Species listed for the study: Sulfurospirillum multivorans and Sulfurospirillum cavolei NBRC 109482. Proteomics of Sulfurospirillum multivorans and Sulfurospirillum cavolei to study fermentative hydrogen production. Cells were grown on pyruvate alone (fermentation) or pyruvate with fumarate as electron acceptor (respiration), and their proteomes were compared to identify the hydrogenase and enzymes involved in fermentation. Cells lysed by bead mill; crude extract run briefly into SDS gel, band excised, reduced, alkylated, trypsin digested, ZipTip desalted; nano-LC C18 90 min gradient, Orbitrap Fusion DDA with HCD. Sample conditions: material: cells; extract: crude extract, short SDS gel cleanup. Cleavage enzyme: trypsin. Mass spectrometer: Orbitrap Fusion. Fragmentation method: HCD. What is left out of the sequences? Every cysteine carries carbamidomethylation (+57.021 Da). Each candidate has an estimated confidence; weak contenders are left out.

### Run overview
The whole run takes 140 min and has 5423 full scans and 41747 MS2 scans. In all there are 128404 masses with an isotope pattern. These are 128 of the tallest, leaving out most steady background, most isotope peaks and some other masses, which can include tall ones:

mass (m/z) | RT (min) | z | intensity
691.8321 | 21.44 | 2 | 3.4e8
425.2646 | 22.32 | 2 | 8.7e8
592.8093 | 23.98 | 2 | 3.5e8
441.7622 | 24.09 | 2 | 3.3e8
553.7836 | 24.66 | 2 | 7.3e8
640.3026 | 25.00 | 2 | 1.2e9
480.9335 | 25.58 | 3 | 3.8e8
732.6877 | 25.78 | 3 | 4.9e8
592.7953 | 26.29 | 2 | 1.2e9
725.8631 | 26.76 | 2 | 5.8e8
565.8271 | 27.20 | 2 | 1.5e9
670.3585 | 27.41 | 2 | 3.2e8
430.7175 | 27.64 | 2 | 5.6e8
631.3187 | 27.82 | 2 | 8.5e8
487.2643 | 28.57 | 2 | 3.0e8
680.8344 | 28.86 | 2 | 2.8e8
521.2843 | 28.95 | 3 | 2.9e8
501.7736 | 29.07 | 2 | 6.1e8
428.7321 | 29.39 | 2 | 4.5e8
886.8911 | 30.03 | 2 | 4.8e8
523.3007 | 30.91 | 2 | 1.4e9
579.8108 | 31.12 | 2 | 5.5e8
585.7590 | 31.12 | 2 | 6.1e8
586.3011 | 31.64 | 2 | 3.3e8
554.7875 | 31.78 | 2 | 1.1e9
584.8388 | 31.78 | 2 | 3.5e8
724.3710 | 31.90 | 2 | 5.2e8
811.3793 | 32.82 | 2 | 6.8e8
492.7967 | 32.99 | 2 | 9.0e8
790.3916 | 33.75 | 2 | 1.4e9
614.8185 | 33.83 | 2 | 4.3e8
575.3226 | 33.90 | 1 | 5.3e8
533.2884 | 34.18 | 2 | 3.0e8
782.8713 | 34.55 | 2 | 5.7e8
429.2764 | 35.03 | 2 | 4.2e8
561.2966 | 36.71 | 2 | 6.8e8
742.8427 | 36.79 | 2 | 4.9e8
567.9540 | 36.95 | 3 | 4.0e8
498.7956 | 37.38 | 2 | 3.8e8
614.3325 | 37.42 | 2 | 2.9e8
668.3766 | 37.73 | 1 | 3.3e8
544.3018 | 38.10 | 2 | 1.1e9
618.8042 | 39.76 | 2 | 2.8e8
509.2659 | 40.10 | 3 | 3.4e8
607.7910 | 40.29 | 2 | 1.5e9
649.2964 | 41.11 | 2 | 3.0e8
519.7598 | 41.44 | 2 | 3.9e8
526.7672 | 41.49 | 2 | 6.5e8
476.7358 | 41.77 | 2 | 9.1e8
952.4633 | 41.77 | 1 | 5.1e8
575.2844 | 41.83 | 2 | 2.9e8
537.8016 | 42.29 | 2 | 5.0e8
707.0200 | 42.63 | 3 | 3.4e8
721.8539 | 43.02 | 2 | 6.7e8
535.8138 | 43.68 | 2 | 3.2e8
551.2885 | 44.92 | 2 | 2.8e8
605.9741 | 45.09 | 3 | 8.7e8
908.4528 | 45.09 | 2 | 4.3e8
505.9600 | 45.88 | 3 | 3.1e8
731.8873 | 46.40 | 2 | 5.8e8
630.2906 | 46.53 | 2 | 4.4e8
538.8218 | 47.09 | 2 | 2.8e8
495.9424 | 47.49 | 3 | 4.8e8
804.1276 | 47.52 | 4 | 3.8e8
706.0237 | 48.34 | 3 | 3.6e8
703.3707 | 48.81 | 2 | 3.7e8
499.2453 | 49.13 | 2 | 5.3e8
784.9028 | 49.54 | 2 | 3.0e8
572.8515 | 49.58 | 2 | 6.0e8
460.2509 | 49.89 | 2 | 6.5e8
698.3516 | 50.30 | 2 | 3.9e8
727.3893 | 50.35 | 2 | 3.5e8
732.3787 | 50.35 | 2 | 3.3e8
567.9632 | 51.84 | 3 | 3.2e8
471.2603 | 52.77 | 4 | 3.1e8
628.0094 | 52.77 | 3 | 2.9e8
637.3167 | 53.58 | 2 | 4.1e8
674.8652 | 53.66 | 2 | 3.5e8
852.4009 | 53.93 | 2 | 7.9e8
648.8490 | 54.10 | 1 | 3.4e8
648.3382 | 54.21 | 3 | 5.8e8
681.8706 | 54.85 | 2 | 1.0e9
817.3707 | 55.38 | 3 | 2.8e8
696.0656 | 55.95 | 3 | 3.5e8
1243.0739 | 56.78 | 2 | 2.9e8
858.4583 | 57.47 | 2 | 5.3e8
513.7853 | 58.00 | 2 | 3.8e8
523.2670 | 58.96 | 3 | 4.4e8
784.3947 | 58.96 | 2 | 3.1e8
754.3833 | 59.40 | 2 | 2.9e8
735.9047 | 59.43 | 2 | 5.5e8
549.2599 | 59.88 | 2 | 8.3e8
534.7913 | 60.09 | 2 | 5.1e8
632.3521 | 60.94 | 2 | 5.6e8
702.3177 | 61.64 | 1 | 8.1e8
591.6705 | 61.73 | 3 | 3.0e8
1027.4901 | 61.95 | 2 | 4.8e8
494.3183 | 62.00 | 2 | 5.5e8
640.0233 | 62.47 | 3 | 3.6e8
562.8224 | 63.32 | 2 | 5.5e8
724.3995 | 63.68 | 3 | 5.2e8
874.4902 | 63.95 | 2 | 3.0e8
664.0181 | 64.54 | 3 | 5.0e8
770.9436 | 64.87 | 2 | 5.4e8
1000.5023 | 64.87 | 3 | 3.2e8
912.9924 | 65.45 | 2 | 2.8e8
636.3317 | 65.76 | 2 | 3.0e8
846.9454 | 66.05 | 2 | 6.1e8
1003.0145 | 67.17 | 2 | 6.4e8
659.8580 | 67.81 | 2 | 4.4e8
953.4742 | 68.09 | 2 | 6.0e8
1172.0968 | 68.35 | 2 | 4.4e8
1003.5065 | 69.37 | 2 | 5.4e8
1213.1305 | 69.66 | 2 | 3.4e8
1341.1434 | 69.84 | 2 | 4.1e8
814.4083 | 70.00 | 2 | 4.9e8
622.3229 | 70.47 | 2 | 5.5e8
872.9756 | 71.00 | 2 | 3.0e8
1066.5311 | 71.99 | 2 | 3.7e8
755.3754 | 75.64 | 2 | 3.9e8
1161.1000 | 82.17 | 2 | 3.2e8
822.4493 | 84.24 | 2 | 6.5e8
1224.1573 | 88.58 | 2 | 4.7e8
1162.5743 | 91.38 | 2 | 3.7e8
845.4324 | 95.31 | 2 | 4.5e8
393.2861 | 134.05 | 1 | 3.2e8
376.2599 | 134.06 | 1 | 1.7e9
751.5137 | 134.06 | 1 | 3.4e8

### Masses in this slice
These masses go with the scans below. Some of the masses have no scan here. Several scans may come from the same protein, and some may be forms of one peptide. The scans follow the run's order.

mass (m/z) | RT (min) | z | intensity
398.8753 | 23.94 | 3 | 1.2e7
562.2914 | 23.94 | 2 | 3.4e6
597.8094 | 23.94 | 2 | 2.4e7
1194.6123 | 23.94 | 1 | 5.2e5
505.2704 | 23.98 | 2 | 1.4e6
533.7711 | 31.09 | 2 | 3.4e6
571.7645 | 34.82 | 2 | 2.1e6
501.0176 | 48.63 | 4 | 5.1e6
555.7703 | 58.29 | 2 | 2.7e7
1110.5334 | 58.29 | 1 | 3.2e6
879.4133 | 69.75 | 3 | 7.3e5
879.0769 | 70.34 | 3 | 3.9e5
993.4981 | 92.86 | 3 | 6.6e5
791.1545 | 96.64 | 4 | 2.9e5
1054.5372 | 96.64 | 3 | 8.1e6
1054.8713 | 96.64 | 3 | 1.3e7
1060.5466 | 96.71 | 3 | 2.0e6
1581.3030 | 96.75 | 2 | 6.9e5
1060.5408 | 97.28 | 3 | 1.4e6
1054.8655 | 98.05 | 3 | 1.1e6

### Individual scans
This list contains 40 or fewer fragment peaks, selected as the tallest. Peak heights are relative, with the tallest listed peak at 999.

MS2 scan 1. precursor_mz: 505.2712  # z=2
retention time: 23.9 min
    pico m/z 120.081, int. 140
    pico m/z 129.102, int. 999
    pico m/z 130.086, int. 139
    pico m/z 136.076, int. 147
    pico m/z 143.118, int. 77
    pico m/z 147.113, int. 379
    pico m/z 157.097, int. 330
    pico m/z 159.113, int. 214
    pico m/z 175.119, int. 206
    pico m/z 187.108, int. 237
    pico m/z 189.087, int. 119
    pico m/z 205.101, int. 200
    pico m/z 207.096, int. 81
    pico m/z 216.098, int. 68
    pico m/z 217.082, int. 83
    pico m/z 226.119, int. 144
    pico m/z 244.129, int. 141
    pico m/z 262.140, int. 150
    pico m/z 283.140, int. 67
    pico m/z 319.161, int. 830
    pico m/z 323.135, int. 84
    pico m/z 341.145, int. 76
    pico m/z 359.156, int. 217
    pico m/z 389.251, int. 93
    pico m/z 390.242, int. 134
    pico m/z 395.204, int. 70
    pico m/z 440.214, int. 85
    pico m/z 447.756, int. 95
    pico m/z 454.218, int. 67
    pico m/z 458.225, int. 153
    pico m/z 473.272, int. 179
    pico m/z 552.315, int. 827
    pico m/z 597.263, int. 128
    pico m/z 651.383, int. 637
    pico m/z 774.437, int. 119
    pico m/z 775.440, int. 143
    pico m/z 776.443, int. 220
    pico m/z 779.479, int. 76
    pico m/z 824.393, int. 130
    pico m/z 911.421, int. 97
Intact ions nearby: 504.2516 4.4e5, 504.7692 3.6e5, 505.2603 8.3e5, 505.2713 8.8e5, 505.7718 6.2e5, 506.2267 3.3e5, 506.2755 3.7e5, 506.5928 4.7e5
Best hit: DDKVYTLR, firm, 99%
Source protein: Periplasmic monocarboxylate binding protein of TRAP transport system (SMUL_1915, A0AA86E018)
Ion assignments: y1 = 175.119, y3 = 389.251, y4 = 552.315, y5 = 651.383, y6 = 779.479, y6^2+ = 390.242, y7^2+ = 447.756, b3 = 359.156, b4 = 458.225, b3-H2O = 341.145, b4-H2O = 440.214, immonium Y = 136.076

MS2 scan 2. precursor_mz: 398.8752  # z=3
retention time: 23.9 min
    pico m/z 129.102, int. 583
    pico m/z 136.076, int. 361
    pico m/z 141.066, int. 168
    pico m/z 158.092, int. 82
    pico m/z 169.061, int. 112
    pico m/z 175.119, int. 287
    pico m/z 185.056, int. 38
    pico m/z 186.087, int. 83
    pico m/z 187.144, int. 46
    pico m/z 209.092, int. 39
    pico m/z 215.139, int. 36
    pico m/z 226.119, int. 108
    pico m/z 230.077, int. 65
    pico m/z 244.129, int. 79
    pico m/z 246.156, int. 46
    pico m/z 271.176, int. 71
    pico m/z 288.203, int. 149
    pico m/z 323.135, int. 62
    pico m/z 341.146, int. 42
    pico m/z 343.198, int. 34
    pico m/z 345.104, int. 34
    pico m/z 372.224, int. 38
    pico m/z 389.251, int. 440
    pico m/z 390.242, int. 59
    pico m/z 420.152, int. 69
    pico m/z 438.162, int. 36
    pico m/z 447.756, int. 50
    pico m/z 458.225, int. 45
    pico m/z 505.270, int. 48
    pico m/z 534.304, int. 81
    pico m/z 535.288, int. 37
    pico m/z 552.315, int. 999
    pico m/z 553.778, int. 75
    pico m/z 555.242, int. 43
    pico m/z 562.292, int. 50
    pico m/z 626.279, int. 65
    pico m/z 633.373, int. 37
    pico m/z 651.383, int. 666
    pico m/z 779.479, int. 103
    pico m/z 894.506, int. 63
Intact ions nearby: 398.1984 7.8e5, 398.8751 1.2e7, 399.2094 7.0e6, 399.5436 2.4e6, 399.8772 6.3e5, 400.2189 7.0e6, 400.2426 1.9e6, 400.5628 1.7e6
Compared with scan 1, this peptide measures about 185.08 Da heavier. Shared peaks include that scan's y1, y3, y4, y5, y6, y6^2+ and y7^2+.
Best hit: ANDDKVYTLR, firm, 99%
Source protein: Periplasmic monocarboxylate binding protein of TRAP transport system (SMUL_1915, A0AA86E018)
Ion assignments: y1 = 175.119, y2 = 288.203, y3 = 389.251, y4 = 552.315, y5 = 651.383, y6 = 779.479, y6^2+ = 390.242, y7 = 894.506, y7^2+ = 447.756, y8^2+ = 505.270, y9^2+ = 562.292, b2 = 186.087, y2-NH3 = 271.176, y3-NH3 = 372.224, y4-H2O = 534.304, y4-NH3 = 535.288, y5-H2O = 633.373, y9-NH3^2+ = 553.778, b2-NH3 = 169.061, b6-NH3 = 626.279, a2 = 158.092, TL-CO internal = 187.144, TL internal = 215.139, ND internal = 230.077, DK internal = 244.129, DKV internal = 343.198, NDD internal = 345.104, DDKV internal = 458.225, immonium Y = 136.076

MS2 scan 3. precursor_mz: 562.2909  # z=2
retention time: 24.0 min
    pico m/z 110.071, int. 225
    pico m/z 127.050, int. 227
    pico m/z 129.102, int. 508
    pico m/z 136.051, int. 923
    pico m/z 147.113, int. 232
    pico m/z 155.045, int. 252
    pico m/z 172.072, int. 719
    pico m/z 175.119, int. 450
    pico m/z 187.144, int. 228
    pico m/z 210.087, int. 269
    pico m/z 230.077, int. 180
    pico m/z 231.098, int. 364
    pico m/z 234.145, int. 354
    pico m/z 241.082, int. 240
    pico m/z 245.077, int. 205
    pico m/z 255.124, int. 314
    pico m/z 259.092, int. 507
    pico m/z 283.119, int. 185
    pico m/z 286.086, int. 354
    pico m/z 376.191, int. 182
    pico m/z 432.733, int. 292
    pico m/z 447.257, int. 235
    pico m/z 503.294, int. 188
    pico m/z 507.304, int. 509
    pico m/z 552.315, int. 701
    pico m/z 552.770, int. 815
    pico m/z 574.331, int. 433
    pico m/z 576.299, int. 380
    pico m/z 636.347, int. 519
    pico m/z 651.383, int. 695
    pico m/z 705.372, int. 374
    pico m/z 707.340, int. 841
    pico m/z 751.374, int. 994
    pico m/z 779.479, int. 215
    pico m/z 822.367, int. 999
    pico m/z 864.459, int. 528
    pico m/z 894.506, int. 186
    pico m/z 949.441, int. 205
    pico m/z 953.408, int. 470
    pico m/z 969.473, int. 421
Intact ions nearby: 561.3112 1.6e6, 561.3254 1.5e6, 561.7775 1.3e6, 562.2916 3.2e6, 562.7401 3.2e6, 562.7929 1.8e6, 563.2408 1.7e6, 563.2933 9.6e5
Against scan 2, the neutral mass is about 71.04 Da lighter. The two peak together, so the shorter may have broken off the longer in the ion source. Recurring here: that scan's y1, y4, y5, y6 and y7.
Best hit: NDDKVYTLR, good, 90%
Source protein: Periplasmic monocarboxylate binding protein of TRAP transport system (SMUL_1915, A0AA86E018)
Ion assignments: y1 = 175.119, y4 = 552.315, y5 = 651.383, y6 = 779.479, y7 = 894.506, b2 = 230.077

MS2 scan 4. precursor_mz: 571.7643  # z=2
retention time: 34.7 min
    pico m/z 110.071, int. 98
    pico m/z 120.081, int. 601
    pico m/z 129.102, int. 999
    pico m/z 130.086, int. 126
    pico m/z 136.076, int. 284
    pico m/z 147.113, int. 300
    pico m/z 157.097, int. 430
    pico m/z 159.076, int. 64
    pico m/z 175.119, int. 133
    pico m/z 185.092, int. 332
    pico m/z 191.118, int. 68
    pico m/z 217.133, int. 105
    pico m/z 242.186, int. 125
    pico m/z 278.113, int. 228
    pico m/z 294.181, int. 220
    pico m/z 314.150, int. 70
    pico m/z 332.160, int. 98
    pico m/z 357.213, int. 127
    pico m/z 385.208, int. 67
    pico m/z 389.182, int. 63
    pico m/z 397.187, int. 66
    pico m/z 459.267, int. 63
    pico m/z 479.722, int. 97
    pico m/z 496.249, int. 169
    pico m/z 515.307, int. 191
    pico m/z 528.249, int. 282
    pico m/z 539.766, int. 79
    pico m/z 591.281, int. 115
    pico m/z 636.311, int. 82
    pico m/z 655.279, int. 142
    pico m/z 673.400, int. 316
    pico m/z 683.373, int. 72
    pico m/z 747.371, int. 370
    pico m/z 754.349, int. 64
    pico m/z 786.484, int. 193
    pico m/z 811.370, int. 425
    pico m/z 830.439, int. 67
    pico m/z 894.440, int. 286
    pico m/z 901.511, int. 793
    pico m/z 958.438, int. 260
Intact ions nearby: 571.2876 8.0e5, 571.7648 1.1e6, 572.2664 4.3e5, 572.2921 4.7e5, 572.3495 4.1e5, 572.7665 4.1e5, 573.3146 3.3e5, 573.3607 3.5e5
Best hit: SPFGVM(ox)DM(ox)VK, firm, 99%
Source protein: Periplasmic monocarboxylate binding protein of TRAP transport system (SMUL_1915, A0AA86E018)
Ion assignments: y1 = 147.113, y5 = 655.279, y6 = 754.349, y7 = 811.370, y8 = 958.438, y8^2+ = 479.722, y9^2+ = 528.249, b2 = 185.092, b3 = 332.160, b4 = 389.182, y1-H2O = 129.102, y1-NH3 = 130.086, y5-CH4SO = 591.281, y7-CH4SO = 747.371, y7-H2O^2+ = 397.187, y8-CH4SO = 894.440, y9-CH4SO^2+ = 496.249, b3-H2O = 314.150, a2 = 157.097, p-CH4SO^2+ = 539.766, immonium F = 120.081

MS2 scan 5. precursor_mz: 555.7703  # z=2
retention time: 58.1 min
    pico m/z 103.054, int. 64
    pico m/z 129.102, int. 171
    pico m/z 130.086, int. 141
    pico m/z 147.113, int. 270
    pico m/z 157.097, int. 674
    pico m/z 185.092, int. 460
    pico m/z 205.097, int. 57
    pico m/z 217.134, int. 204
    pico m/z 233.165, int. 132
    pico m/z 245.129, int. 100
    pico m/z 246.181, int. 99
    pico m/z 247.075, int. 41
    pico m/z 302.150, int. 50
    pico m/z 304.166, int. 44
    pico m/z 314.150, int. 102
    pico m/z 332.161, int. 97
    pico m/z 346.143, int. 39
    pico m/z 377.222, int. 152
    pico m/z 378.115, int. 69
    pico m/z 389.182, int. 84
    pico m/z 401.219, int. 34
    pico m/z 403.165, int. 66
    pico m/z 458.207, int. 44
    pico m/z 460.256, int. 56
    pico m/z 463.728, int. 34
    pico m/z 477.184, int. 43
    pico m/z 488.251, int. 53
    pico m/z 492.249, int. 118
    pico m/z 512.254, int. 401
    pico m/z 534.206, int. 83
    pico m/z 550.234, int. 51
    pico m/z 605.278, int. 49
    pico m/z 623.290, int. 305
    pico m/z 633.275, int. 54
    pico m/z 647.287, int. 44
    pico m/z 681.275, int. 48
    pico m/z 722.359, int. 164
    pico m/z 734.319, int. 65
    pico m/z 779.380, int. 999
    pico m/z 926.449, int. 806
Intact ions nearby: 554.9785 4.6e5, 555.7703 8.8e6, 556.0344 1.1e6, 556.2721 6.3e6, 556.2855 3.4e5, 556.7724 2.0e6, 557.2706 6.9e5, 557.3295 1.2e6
Against scan 4, this peptide measures about 31.99 Da lighter. Shared peaks include that scan's b2, b3, b4 and y1. Moved by the same mass, divided by the ion's charge: that scan's y5 to 623.290, y6 to 722.359, y7 to 779.380, y8 to 926.449, y8^2+ to 463.728.
Best hit: SPFGVMDMVK, firm, 99%
Source protein: Periplasmic monocarboxylate binding protein of TRAP transport system (SMUL_1915, A0AA86E018)
Ion assignments: y1 = 147.113, y2 = 246.181, y3 = 377.222, y4 = 492.249, y5 = 623.290, y6 = 722.359, y7 = 779.380, y8 = 926.449, y8^2+ = 463.728, y9^2+ = 512.254, b2 = 185.092, b3 = 332.161, b4 = 389.182, b5 = 488.251, b7 = 734.319, y1-H2O = 129.102, y1-NH3 = 130.086, y5-H2O = 605.278, b3-H2O = 314.150, a2 = 157.097, a3 = 304.166, a5 = 460.256, FG internal = 205.097, PF-CO internal = 217.134, PF internal = 245.129, MD internal = 247.075, PFG internal = 302.150, VMD internal = 346.143, MDM internal = 378.115, PFGV internal = 401.219, GVMD internal = 403.165, VMDM internal = 477.184, PFGVMD internal = 647.287

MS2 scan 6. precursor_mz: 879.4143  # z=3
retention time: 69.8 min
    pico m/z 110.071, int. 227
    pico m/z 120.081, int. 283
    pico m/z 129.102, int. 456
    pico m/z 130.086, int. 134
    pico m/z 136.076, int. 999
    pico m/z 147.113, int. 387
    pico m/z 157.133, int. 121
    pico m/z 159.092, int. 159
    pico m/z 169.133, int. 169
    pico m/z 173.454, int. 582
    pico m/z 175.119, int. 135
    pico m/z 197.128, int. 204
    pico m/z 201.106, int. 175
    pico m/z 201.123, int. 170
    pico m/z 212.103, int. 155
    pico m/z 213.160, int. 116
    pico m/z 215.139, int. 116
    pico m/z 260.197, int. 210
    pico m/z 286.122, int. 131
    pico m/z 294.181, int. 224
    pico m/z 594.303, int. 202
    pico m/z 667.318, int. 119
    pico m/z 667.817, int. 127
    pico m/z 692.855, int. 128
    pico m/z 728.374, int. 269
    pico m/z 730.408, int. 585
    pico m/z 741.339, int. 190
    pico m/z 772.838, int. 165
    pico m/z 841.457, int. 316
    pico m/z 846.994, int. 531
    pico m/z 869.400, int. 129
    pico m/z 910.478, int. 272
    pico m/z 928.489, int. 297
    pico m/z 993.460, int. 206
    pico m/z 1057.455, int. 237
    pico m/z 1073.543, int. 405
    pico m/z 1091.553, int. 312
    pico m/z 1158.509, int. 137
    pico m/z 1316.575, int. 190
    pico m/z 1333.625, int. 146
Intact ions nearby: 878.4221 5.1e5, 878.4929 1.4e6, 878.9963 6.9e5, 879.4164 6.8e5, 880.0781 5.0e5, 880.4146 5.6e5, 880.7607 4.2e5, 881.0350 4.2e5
Best hit: VYSAHGLISYPMGTTGMQM(ox)GGWFK at M+1, firm, 98%
Source protein: Periplasmic monocarboxylate binding protein of TRAP transport system (SMUL_1915, A0AA86E018)
Ion assignments: y1 = 147.113, y2 = 294.181, y5 = 594.303, y6 = 741.339, y7 = 869.400, y9 = 1057.455, y10 = 1158.509, y12 = 1316.575, y14^2+ = 772.838, b7 = 728.374, b8 = 841.457, b9 = 928.489, b10 = 1091.553, y1-H2O = 129.102, y1-NH3 = 130.086, y9-CH4SO = 993.460, b9-H2O = 910.478, b10-H2O = 1073.543, IS internal = 201.123, PMG internal = 286.122, immonium H = 110.071, immonium F = 120.081, immonium Y = 136.076, immonium W = 159.092

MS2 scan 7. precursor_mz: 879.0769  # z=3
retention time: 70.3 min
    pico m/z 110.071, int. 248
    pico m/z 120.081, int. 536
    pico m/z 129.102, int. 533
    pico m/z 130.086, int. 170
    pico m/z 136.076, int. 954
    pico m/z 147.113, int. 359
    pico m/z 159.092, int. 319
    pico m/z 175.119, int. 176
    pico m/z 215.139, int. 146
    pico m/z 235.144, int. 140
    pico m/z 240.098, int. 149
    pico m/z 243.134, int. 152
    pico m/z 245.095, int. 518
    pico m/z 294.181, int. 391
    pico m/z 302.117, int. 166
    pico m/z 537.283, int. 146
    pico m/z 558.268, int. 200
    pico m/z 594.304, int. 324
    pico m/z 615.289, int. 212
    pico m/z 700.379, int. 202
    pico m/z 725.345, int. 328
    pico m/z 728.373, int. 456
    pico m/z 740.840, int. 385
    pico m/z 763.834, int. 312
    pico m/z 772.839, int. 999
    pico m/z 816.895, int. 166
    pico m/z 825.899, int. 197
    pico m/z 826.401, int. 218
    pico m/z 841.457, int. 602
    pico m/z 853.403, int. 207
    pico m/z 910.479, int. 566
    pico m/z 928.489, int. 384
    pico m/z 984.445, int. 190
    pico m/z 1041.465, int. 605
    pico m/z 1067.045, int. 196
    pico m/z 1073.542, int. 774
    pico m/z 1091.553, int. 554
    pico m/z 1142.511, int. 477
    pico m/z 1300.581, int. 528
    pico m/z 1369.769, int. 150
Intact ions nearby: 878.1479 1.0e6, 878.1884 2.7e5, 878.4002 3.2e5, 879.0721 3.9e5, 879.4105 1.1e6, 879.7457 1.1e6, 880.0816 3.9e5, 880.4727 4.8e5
Best hit: VYSAHGLISYPM(ox)GTTGMQMGGWFK, firm, 99%
Source protein: Periplasmic monocarboxylate binding protein of TRAP transport system (SMUL_1915, A0AA86E018)
Ion assignments: y1 = 147.113, y2 = 294.181, y4 = 537.283, y5 = 594.304, y6 = 725.345, y7 = 853.403, y8 = 984.445, y9 = 1041.465, y10 = 1142.511, y12 = 1300.581, y14^2+ = 772.839, b5 = 558.268, b6 = 615.289, b7 = 728.373, b8 = 841.457, b9 = 928.489, b10 = 1091.553, b16^2+ = 826.401, y1-H2O = 129.102, y1-NH3 = 130.086, y14-CH4SO^2+ = 740.840, y14-H2O^2+ = 763.834, b9-H2O = 910.479, b10-H2O = 1073.542, a2 = 235.144, a7 = 700.379, PM(ox) internal = 245.095, PM(ox)G internal = 302.117, immonium H = 110.071, immonium F = 120.081, immonium Y = 136.076, immonium W = 159.092

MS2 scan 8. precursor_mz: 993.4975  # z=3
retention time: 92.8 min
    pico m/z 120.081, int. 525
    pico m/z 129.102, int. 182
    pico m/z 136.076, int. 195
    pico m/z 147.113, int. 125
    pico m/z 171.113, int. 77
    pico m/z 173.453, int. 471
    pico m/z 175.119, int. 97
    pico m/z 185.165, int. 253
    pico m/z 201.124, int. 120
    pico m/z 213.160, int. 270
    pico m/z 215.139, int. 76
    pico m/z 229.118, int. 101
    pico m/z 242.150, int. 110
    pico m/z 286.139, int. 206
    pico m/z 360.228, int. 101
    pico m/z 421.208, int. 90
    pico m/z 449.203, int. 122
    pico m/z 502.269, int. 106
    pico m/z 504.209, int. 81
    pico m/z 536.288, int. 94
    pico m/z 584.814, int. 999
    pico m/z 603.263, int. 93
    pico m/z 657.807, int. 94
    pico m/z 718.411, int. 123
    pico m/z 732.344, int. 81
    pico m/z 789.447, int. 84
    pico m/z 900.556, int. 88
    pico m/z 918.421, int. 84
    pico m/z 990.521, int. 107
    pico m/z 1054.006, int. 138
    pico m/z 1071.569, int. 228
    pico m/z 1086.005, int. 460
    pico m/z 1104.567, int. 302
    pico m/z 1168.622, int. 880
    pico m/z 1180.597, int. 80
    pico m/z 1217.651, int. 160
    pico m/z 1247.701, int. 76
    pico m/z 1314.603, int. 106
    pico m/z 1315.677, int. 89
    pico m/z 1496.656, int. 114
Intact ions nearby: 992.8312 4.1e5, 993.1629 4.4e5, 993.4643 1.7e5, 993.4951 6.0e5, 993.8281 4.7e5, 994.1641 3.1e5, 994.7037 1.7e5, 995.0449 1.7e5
Best hit: LVFFTTVPFGM(ox)LISEQYAWYNHGGGK, good, 90%
Source protein: Periplasmic monocarboxylate binding protein of TRAP transport system (SMUL_1915, A0AA86E018)
Ion assignments: y1 = 147.113, y7 = 732.344, y8 = 918.421, y13 = 1496.656, y19^2+ = 1086.005, b2 = 213.160, b3 = 360.228, y1-H2O = 129.102, y19-CH4SO^2+ = 1054.006, a2 = 185.165, immonium F = 120.081, immonium Y = 136.076

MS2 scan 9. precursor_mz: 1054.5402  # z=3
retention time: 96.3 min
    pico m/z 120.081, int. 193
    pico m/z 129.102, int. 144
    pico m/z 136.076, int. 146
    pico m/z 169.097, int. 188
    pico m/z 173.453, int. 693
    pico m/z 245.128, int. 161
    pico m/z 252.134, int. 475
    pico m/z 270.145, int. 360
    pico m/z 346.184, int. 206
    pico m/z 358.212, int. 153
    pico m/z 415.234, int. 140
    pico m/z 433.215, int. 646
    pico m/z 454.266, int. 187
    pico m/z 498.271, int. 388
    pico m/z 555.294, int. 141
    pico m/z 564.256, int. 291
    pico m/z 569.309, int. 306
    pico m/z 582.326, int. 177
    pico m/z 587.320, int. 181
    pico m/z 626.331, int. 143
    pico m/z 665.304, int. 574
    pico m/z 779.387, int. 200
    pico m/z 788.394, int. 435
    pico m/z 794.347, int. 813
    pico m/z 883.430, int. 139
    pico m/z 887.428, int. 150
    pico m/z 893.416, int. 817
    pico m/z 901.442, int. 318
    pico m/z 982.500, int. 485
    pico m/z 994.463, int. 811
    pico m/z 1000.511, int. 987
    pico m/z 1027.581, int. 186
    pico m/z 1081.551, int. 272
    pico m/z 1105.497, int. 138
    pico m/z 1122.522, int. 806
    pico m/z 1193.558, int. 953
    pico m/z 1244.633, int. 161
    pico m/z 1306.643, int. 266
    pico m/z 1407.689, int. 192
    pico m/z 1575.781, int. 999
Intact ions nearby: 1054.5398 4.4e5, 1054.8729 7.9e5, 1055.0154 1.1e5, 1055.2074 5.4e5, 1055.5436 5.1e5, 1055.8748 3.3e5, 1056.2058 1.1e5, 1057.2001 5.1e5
Best hit: LATTWAEQVPFLGTAPATLAQTVETMSNGR, firm, 99%
Source protein: Periplasmic monocarboxylate binding protein of TRAP transport system (SMUL_1915, A0AA86E018)
Ion assignments: y3 = 346.184, y4 = 433.215, y5 = 564.256, y6 = 665.304, y7 = 794.347, y8 = 893.416, y9 = 994.463, y10 = 1122.522, y11 = 1193.558, y12 = 1306.643, y13 = 1407.689, y15 = 1575.781, y15^2+ = 788.394, y21^2+ = 1081.551, b8 = 901.442, b9 = 1000.511, b11 = 1244.633, y10-NH3 = 1105.497, y15-H2O^2+ = 779.387, b5-H2O = 555.294, b6-H2O = 626.331, b8-H2O = 883.430, b9-H2O = 982.500, AP internal = 169.097, PF internal = 245.128, TAP-H2O internal = 252.134, TAP internal = 270.145, PFL internal = 358.212, PFLG internal = 415.234, PATLA internal = 454.266, PATLAQ internal = 582.326, PFLGTA internal = 587.320, immonium F = 120.081

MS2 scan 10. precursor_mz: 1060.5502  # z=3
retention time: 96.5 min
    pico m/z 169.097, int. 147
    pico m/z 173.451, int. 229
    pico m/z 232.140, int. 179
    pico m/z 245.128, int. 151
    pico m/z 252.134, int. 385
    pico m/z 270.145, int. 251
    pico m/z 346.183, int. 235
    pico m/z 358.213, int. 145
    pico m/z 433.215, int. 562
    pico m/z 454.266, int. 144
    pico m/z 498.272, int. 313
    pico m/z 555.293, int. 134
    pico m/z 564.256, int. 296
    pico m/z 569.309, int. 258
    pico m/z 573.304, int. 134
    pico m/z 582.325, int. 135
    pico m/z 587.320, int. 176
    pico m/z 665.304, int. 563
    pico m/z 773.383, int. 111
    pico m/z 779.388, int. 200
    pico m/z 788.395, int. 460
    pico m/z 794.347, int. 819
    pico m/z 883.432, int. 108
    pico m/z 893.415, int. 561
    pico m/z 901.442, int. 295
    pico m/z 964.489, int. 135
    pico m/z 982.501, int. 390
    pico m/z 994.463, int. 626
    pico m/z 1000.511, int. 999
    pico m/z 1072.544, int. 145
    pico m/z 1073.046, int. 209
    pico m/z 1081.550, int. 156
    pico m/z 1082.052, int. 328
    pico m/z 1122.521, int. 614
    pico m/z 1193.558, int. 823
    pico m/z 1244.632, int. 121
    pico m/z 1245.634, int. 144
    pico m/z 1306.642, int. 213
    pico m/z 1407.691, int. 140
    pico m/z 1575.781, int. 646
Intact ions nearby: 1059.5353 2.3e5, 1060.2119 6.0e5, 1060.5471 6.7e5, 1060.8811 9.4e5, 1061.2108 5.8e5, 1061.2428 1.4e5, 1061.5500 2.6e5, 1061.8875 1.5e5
Best hit: LATTWAEQVP(ox)FLGTAPATLAQTVETMSNGR at M+2, good, 90%
Source protein: Periplasmic monocarboxylate binding protein of TRAP transport system (SMUL_1915, A0AA86E018)
Ion assignments: y2 = 232.140, y3 = 346.183, y4 = 433.215, y5 = 564.256, y6 = 665.304, y7 = 794.347, y8 = 893.415, y9 = 994.463, y10 = 1122.521, y11 = 1193.558, y12 = 1306.642, y13 = 1407.691, y15 = 1575.781, y15^2+ = 788.395, b5 = 573.304, b7 = 773.383, b8 = 901.442, b9 = 1000.511, y15-H2O^2+ = 779.388, b5-H2O = 555.293, b8-H2O = 883.432, b9-H2O = 982.501, AP internal = 169.097, TAP-H2O internal = 252.134, TAP internal = 270.145, PATLA internal = 454.266, PATLAQ internal = 582.325

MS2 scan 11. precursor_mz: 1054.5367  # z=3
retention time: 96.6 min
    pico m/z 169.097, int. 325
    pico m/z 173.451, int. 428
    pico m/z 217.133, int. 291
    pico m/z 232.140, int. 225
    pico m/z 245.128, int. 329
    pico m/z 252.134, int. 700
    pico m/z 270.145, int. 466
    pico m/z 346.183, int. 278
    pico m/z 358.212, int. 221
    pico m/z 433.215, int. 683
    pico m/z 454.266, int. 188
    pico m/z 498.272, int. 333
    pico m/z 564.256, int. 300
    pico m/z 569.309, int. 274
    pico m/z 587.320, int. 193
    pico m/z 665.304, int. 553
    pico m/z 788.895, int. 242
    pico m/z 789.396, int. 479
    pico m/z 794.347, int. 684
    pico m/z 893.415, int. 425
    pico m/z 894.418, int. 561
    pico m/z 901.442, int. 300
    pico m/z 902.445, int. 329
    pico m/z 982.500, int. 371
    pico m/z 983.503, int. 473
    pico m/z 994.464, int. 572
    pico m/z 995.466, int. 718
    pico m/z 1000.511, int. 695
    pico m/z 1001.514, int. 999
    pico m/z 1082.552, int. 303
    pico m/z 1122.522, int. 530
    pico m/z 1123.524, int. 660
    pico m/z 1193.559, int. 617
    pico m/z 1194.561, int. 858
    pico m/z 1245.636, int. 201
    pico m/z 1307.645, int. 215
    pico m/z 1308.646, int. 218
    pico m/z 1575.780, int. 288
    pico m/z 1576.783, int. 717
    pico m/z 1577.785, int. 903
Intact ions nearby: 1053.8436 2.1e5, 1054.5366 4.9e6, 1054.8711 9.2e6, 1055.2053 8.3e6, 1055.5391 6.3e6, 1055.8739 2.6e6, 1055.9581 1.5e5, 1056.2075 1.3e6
Same precursor as scan 9 and at about the same time. The peaks in common include that scan's y5, y6, y7, y8, y9, y10, y11 and y15.
Best hit: LATTWAEQVPFLGTAPATLAQTVETMSNGR, good, 90%
Source protein: Periplasmic monocarboxylate binding protein of TRAP transport system (SMUL_1915, A0AA86E018)
Ion assignments: y2 = 232.140, y3 = 346.183, y4 = 433.215, y5 = 564.256, y6 = 665.304, y7 = 794.347, y8 = 893.415, y9 = 994.464, y10 = 1122.522, y11 = 1193.559, y15 = 1575.780, b8 = 901.442, b9 = 1000.511, b9-H2O = 982.500, TAP-H2O internal = 252.134, TAP internal = 270.145, PFL internal = 358.212, PATLA internal = 454.266, PFLGTA internal = 587.320, b8 13C = 902.445, y9 13C = 995.466, y10 13C = 1123.524, y11 13C = 1194.561

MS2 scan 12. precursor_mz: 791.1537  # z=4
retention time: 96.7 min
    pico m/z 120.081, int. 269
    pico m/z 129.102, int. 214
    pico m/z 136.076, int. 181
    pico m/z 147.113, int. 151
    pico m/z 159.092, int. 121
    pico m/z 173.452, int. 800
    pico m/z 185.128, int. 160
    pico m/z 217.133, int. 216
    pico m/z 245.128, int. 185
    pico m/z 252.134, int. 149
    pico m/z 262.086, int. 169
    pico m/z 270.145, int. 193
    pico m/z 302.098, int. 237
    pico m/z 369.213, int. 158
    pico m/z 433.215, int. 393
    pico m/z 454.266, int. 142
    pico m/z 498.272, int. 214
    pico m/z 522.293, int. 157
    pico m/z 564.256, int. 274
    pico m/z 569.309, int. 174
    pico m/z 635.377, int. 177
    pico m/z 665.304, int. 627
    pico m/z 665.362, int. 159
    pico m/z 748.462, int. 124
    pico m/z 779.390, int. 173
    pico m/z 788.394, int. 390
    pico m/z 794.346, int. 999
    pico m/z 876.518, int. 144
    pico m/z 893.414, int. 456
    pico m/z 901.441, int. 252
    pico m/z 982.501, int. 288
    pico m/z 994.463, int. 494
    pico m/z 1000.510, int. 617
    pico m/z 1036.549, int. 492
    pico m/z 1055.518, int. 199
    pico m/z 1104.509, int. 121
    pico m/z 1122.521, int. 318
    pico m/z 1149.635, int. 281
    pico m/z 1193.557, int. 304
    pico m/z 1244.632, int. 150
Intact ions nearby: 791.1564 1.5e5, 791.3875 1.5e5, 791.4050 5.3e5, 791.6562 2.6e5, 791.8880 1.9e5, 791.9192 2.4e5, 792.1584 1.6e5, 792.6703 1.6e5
The same neutral mass as scan 11, in a different charge state and at about the same time. Recurring here: scan 11's y4, y5, y6, y7, y8, y9, y10 and y11.
Best hit: LATTWAEQVPFLGTAPATLAQTVETMSNGR, good, 90%
Source protein: Periplasmic monocarboxylate binding protein of TRAP transport system (SMUL_1915, A0AA86E018)
Ion assignments: y4 = 433.215, y5 = 564.256, y6 = 665.304, y7 = 794.346, y8 = 893.414, y9 = 994.463, y10 = 1122.521, y11 = 1193.557, y15^2+ = 788.394, b2 = 185.128, b8 = 901.441, b9 = 1000.510, b11 = 1244.632, y10-H2O = 1104.509, y15-H2O^2+ = 779.390, b4-H2O = 369.213, b9-H2O = 982.501, PF-CO internal = 217.133, PF internal = 245.128, TAP-H2O internal = 252.134, TAP internal = 270.145, PATLA internal = 454.266, immonium F = 120.081, immonium W = 159.092

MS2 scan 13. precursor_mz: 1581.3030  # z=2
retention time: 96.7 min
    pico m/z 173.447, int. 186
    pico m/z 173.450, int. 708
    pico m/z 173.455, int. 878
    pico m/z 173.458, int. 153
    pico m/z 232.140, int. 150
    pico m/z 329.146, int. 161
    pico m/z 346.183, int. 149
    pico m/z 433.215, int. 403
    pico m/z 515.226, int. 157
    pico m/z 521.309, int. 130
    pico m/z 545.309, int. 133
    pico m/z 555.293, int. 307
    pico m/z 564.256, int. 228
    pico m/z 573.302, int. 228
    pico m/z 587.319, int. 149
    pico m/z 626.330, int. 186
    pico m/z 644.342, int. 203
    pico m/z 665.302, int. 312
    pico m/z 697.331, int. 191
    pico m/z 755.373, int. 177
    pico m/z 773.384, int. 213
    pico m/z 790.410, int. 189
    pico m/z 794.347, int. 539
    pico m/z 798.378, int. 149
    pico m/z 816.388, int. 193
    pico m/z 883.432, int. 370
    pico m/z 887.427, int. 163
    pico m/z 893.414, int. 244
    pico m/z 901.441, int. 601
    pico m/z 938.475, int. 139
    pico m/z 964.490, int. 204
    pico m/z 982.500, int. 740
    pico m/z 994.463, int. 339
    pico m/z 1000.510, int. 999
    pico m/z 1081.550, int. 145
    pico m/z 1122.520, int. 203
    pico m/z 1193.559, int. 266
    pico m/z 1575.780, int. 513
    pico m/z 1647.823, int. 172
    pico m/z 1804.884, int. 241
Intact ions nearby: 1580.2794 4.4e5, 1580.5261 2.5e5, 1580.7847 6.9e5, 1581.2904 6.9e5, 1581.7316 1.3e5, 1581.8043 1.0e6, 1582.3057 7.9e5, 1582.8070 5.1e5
The same neutral mass as scan 11, in a different charge state and at about the same time. Recurring here: that scan's y5, y6, y7, y8, y9, y10, y11 and y15.
Best hit: LATTWAEQVPFLGTAPATLAQTVETMSNGR, firm, 99%
Source protein: Periplasmic monocarboxylate binding protein of TRAP transport system (SMUL_1915, A0AA86E018)
Ion assignments: y2 = 232.140, y3 = 346.183, y4 = 433.215, y5 = 564.256, y6 = 665.302, y7 = 794.347, y8 = 893.414, y9 = 994.463, y10 = 1122.520, y11 = 1193.559, y15 = 1575.780, y18 = 1804.884, y21^2+ = 1081.550, b5 = 573.302, b6 = 644.342, b7 = 773.384, b8 = 901.441, b9 = 1000.510, b5-H2O = 555.293, b6-H2O = 626.330, b7-H2O = 755.373, b8-H2O = 883.432, b9-H2O = 982.500, a5 = 545.309, AEQ internal = 329.146, WAEQ internal = 515.226, PFLGTA internal = 587.319

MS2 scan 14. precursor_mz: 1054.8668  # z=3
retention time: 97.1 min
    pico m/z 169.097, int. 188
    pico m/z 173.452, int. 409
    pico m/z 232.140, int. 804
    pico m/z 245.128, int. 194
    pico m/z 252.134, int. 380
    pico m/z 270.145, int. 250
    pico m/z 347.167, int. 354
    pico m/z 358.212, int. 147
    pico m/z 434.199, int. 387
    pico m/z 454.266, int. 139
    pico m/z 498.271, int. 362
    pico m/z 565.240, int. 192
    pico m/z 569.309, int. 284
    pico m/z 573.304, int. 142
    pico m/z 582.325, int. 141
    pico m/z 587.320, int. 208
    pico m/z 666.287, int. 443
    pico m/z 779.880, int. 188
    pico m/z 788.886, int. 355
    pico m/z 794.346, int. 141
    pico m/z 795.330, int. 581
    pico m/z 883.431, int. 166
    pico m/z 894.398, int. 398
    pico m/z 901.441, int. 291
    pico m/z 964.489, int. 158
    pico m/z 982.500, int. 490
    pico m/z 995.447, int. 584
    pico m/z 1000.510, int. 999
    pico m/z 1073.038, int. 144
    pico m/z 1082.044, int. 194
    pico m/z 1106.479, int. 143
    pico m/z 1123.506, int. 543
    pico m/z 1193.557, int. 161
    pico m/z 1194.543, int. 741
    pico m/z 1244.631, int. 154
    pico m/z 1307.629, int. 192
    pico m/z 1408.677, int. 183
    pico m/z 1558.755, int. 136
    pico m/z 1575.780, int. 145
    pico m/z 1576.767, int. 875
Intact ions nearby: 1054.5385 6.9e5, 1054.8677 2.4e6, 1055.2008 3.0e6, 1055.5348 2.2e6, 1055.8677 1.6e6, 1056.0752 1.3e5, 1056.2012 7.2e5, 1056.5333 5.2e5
Against scan 9, this peptide measures about 0.98 Da heavier. Recurring here: scan 9's b8, b9 and b11. Moved by the same mass: scan 9's y3 to 347.167, y4 to 434.199, y5 to 565.240, y6 to 666.287, y7 to 795.330.
Best hit: LATTWAEQVPFLGTAPATLAQTVETMSN(deam)GR, firm, 99%
Source protein: Periplasmic monocarboxylate binding protein of TRAP transport system (SMUL_1915, A0AA86E018)
Ion assignments: y2 = 232.140, y3 = 347.167, y4 = 434.199, y5 = 565.240, y6 = 666.287, y7 = 795.330, y8 = 894.398, y9 = 995.447, y10 = 1123.506, y11 = 1194.543, y12 = 1307.629, y13 = 1408.677, y15 = 1576.767, y15^2+ = 788.886, y21^2+ = 1082.044, b5 = 573.304, b8 = 901.441, b9 = 1000.510, b11 = 1244.631, y10-NH3 = 1106.479, y15-H2O = 1558.755, y15-H2O^2+ = 779.880, y21-H2O^2+ = 1073.038, b8-H2O = 883.431, b9-H2O = 982.500, AP internal = 169.097, PF internal = 245.128, TAP-H2O internal = 252.134, TAP internal = 270.145, PFL internal = 358.212, PATLA internal = 454.266, PATLAQ internal = 582.325, PFLGTA internal = 587.320

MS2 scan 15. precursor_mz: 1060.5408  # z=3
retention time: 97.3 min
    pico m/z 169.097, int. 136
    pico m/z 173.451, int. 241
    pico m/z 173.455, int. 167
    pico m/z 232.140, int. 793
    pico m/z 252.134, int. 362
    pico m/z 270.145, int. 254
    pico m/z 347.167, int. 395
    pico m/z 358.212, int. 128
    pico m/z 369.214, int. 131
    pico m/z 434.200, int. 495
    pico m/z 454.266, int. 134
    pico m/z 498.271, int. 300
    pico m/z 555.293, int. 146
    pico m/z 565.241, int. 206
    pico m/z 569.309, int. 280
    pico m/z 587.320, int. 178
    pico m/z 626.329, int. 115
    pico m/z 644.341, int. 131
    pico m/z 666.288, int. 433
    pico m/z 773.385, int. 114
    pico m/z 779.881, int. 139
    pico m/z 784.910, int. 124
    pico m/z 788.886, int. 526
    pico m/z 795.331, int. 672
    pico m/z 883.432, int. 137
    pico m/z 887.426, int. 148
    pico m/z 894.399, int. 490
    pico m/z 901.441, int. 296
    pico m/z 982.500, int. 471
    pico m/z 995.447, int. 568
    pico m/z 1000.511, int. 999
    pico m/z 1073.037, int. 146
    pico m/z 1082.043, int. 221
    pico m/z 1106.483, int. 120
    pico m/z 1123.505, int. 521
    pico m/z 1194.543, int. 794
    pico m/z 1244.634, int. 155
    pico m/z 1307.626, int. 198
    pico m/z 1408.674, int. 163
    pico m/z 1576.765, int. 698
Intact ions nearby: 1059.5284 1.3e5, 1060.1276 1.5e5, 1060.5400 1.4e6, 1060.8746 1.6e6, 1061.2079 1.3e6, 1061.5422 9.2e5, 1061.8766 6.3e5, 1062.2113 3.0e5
Best hit: LATTWAEQVPFLGTAPATLAQTVETM(ox)SN(deam)GR at M+1, good, 85%
Source protein: Periplasmic monocarboxylate binding protein of TRAP transport system (SMUL_1915, A0AA86E018)
Ion assignments: y2 = 232.140, y3 = 347.167, y4 = 434.200, b6 = 644.341, b7 = 773.385, b8 = 901.441, b9 = 1000.511, b11 = 1244.634, b4-H2O = 369.214, b5-H2O = 555.293, b6-H2O = 626.329, b8-H2O = 883.432, b9-H2O = 982.500, TAP-H2O internal = 252.134, TAP internal = 270.145, PFL internal = 358.212, PATLA internal = 454.266, PFLGTA internal = 587.320

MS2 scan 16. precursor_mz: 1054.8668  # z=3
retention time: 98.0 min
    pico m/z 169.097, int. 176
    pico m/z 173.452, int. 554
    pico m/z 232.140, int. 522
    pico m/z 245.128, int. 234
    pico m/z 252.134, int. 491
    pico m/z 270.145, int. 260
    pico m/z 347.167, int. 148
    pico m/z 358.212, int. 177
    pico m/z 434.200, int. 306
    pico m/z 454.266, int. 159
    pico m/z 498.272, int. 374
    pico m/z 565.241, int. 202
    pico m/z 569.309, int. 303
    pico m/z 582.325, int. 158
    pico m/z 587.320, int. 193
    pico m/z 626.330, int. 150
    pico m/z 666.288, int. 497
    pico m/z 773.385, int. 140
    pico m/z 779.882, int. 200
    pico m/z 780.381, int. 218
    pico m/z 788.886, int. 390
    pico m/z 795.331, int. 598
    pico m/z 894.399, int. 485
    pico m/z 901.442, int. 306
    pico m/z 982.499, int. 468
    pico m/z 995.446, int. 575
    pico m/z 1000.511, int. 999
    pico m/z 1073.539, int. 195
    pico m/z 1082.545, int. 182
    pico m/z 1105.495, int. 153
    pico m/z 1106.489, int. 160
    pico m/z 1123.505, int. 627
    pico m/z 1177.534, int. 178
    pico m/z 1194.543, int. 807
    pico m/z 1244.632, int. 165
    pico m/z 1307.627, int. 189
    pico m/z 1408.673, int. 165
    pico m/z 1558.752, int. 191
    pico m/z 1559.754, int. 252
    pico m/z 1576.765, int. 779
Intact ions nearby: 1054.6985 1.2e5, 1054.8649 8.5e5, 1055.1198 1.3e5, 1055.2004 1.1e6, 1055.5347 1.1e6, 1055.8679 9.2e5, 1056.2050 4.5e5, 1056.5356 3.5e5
Same precursor as scan 14. Recurring here: scan 14's y8, y9, y10, y11, y12, y13, y15 and y15^2+.
Best hit: LATTWAEQVPFLGTAPATLAQTVETMSN(deam)GR, firm, 99%
Source protein: Periplasmic monocarboxylate binding protein of TRAP transport system (SMUL_1915, A0AA86E018)
Ion assignments: y2 = 232.140, y3 = 347.167, y4 = 434.200, y5 = 565.241, y6 = 666.288, y7 = 795.331, y8 = 894.399, y9 = 995.446, y10 = 1123.505, y11 = 1194.543, y12 = 1307.627, y13 = 1408.673, y15 = 1576.765, y15^2+ = 788.886, b7 = 773.385, b8 = 901.442, b9 = 1000.511, b11 = 1244.632, y10-H2O = 1105.495, y10-NH3 = 1106.489, y15-H2O = 1558.752, y15-H2O^2+ = 779.882, b6-H2O = 626.330, b9-H2O = 982.499, AP internal = 169.097, PF internal = 245.128, TAP-H2O internal = 252.134, TAP internal = 270.145, PFL internal = 358.212, PATLA internal = 454.266, PATLAQ internal = 582.325, PFLGTA internal = 587.320, y15-H2O^2+ 13C = 780.381, y15-H2O 13C = 1559.754

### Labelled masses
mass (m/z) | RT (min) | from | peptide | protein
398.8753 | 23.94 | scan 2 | ANDDKVYTLR | Periplasmic monocarboxylate binding protein of TRAP transport system (A0AA86E018)
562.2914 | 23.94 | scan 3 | NDDKVYTLR | Periplasmic monocarboxylate binding protein of TRAP transport system (A0AA86E018)
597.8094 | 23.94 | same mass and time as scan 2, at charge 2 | ANDDKVYTLR | Periplasmic monocarboxylate binding protein of TRAP transport system (A0AA86E018)
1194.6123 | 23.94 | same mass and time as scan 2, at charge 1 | ANDDKVYTLR | Periplasmic monocarboxylate binding protein of TRAP transport system (A0AA86E018)
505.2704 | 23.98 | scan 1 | DDKVYTLR | Periplasmic monocarboxylate binding protein of TRAP transport system (A0AA86E018)
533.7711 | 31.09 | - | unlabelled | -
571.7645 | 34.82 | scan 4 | SPFGVM(ox)DM(ox)VK | Periplasmic monocarboxylate binding protein of TRAP transport system (A0AA86E018)
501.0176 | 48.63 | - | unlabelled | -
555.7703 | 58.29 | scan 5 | SPFGVMDMVK | Periplasmic monocarboxylate binding protein of TRAP transport system (A0AA86E018)
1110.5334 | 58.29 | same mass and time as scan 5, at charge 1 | SPFGVMDMVK | Periplasmic monocarboxylate binding protein of TRAP transport system (A0AA86E018)
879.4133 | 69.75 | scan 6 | VYSAHGLISYPMGTTGMQM(ox)GGWFK at M+1 | Periplasmic monocarboxylate binding protein of TRAP transport system (A0AA86E018)
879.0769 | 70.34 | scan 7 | VYSAHGLISYPM(ox)GTTGMQMGGWFK | Periplasmic monocarboxylate binding protein of TRAP transport system (A0AA86E018)
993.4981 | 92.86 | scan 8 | LVFFTTVPFGM(ox)LISEQYAWYNHGGGK | Periplasmic monocarboxylate binding protein of TRAP transport system (A0AA86E018)
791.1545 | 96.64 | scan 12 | LATTWAEQVPFLGTAPATLAQTVETMSNGR | Periplasmic monocarboxylate binding protein of TRAP transport system (A0AA86E018)
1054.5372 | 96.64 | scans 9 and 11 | LATTWAEQVPFLGTAPATLAQTVETMSNGR | Periplasmic monocarboxylate binding protein of TRAP transport system (A0AA86E018)
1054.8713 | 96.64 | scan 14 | LATTWAEQVPFLGTAPATLAQTVETMSN(deam)GR | Periplasmic monocarboxylate binding protein of TRAP transport system (A0AA86E018)
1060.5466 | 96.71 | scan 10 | LATTWAEQVP(ox)FLGTAPATLAQTVETMSNGR at M+2 | Periplasmic monocarboxylate binding protein of TRAP transport system (A0AA86E018)
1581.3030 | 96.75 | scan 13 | LATTWAEQVPFLGTAPATLAQTVETMSNGR | Periplasmic monocarboxylate binding protein of TRAP transport system (A0AA86E018)
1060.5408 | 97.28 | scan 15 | LATTWAEQVPFLGTAPATLAQTVETM(ox)SN(deam)GR at M+1 | Periplasmic monocarboxylate binding protein of TRAP transport system (A0AA86E018)
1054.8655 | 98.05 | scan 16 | LATTWAEQVPFLGTAPATLAQTVETMSN(deam)GR | Periplasmic monocarboxylate binding protein of TRAP transport system (A0AA86E018)

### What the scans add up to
- Scans 1, 2, 3, 4, 5, 6, 7, 8, 9, 10, 11, 12, 13, 14, 15 and 16: 7 peptides of Periplasmic monocarboxylate binding protein of TRAP transport system (SMUL_1915, A0AA86E018). These scans cover residues 21-60, 73-82, 103-128 and 134-157 of its 354 residues.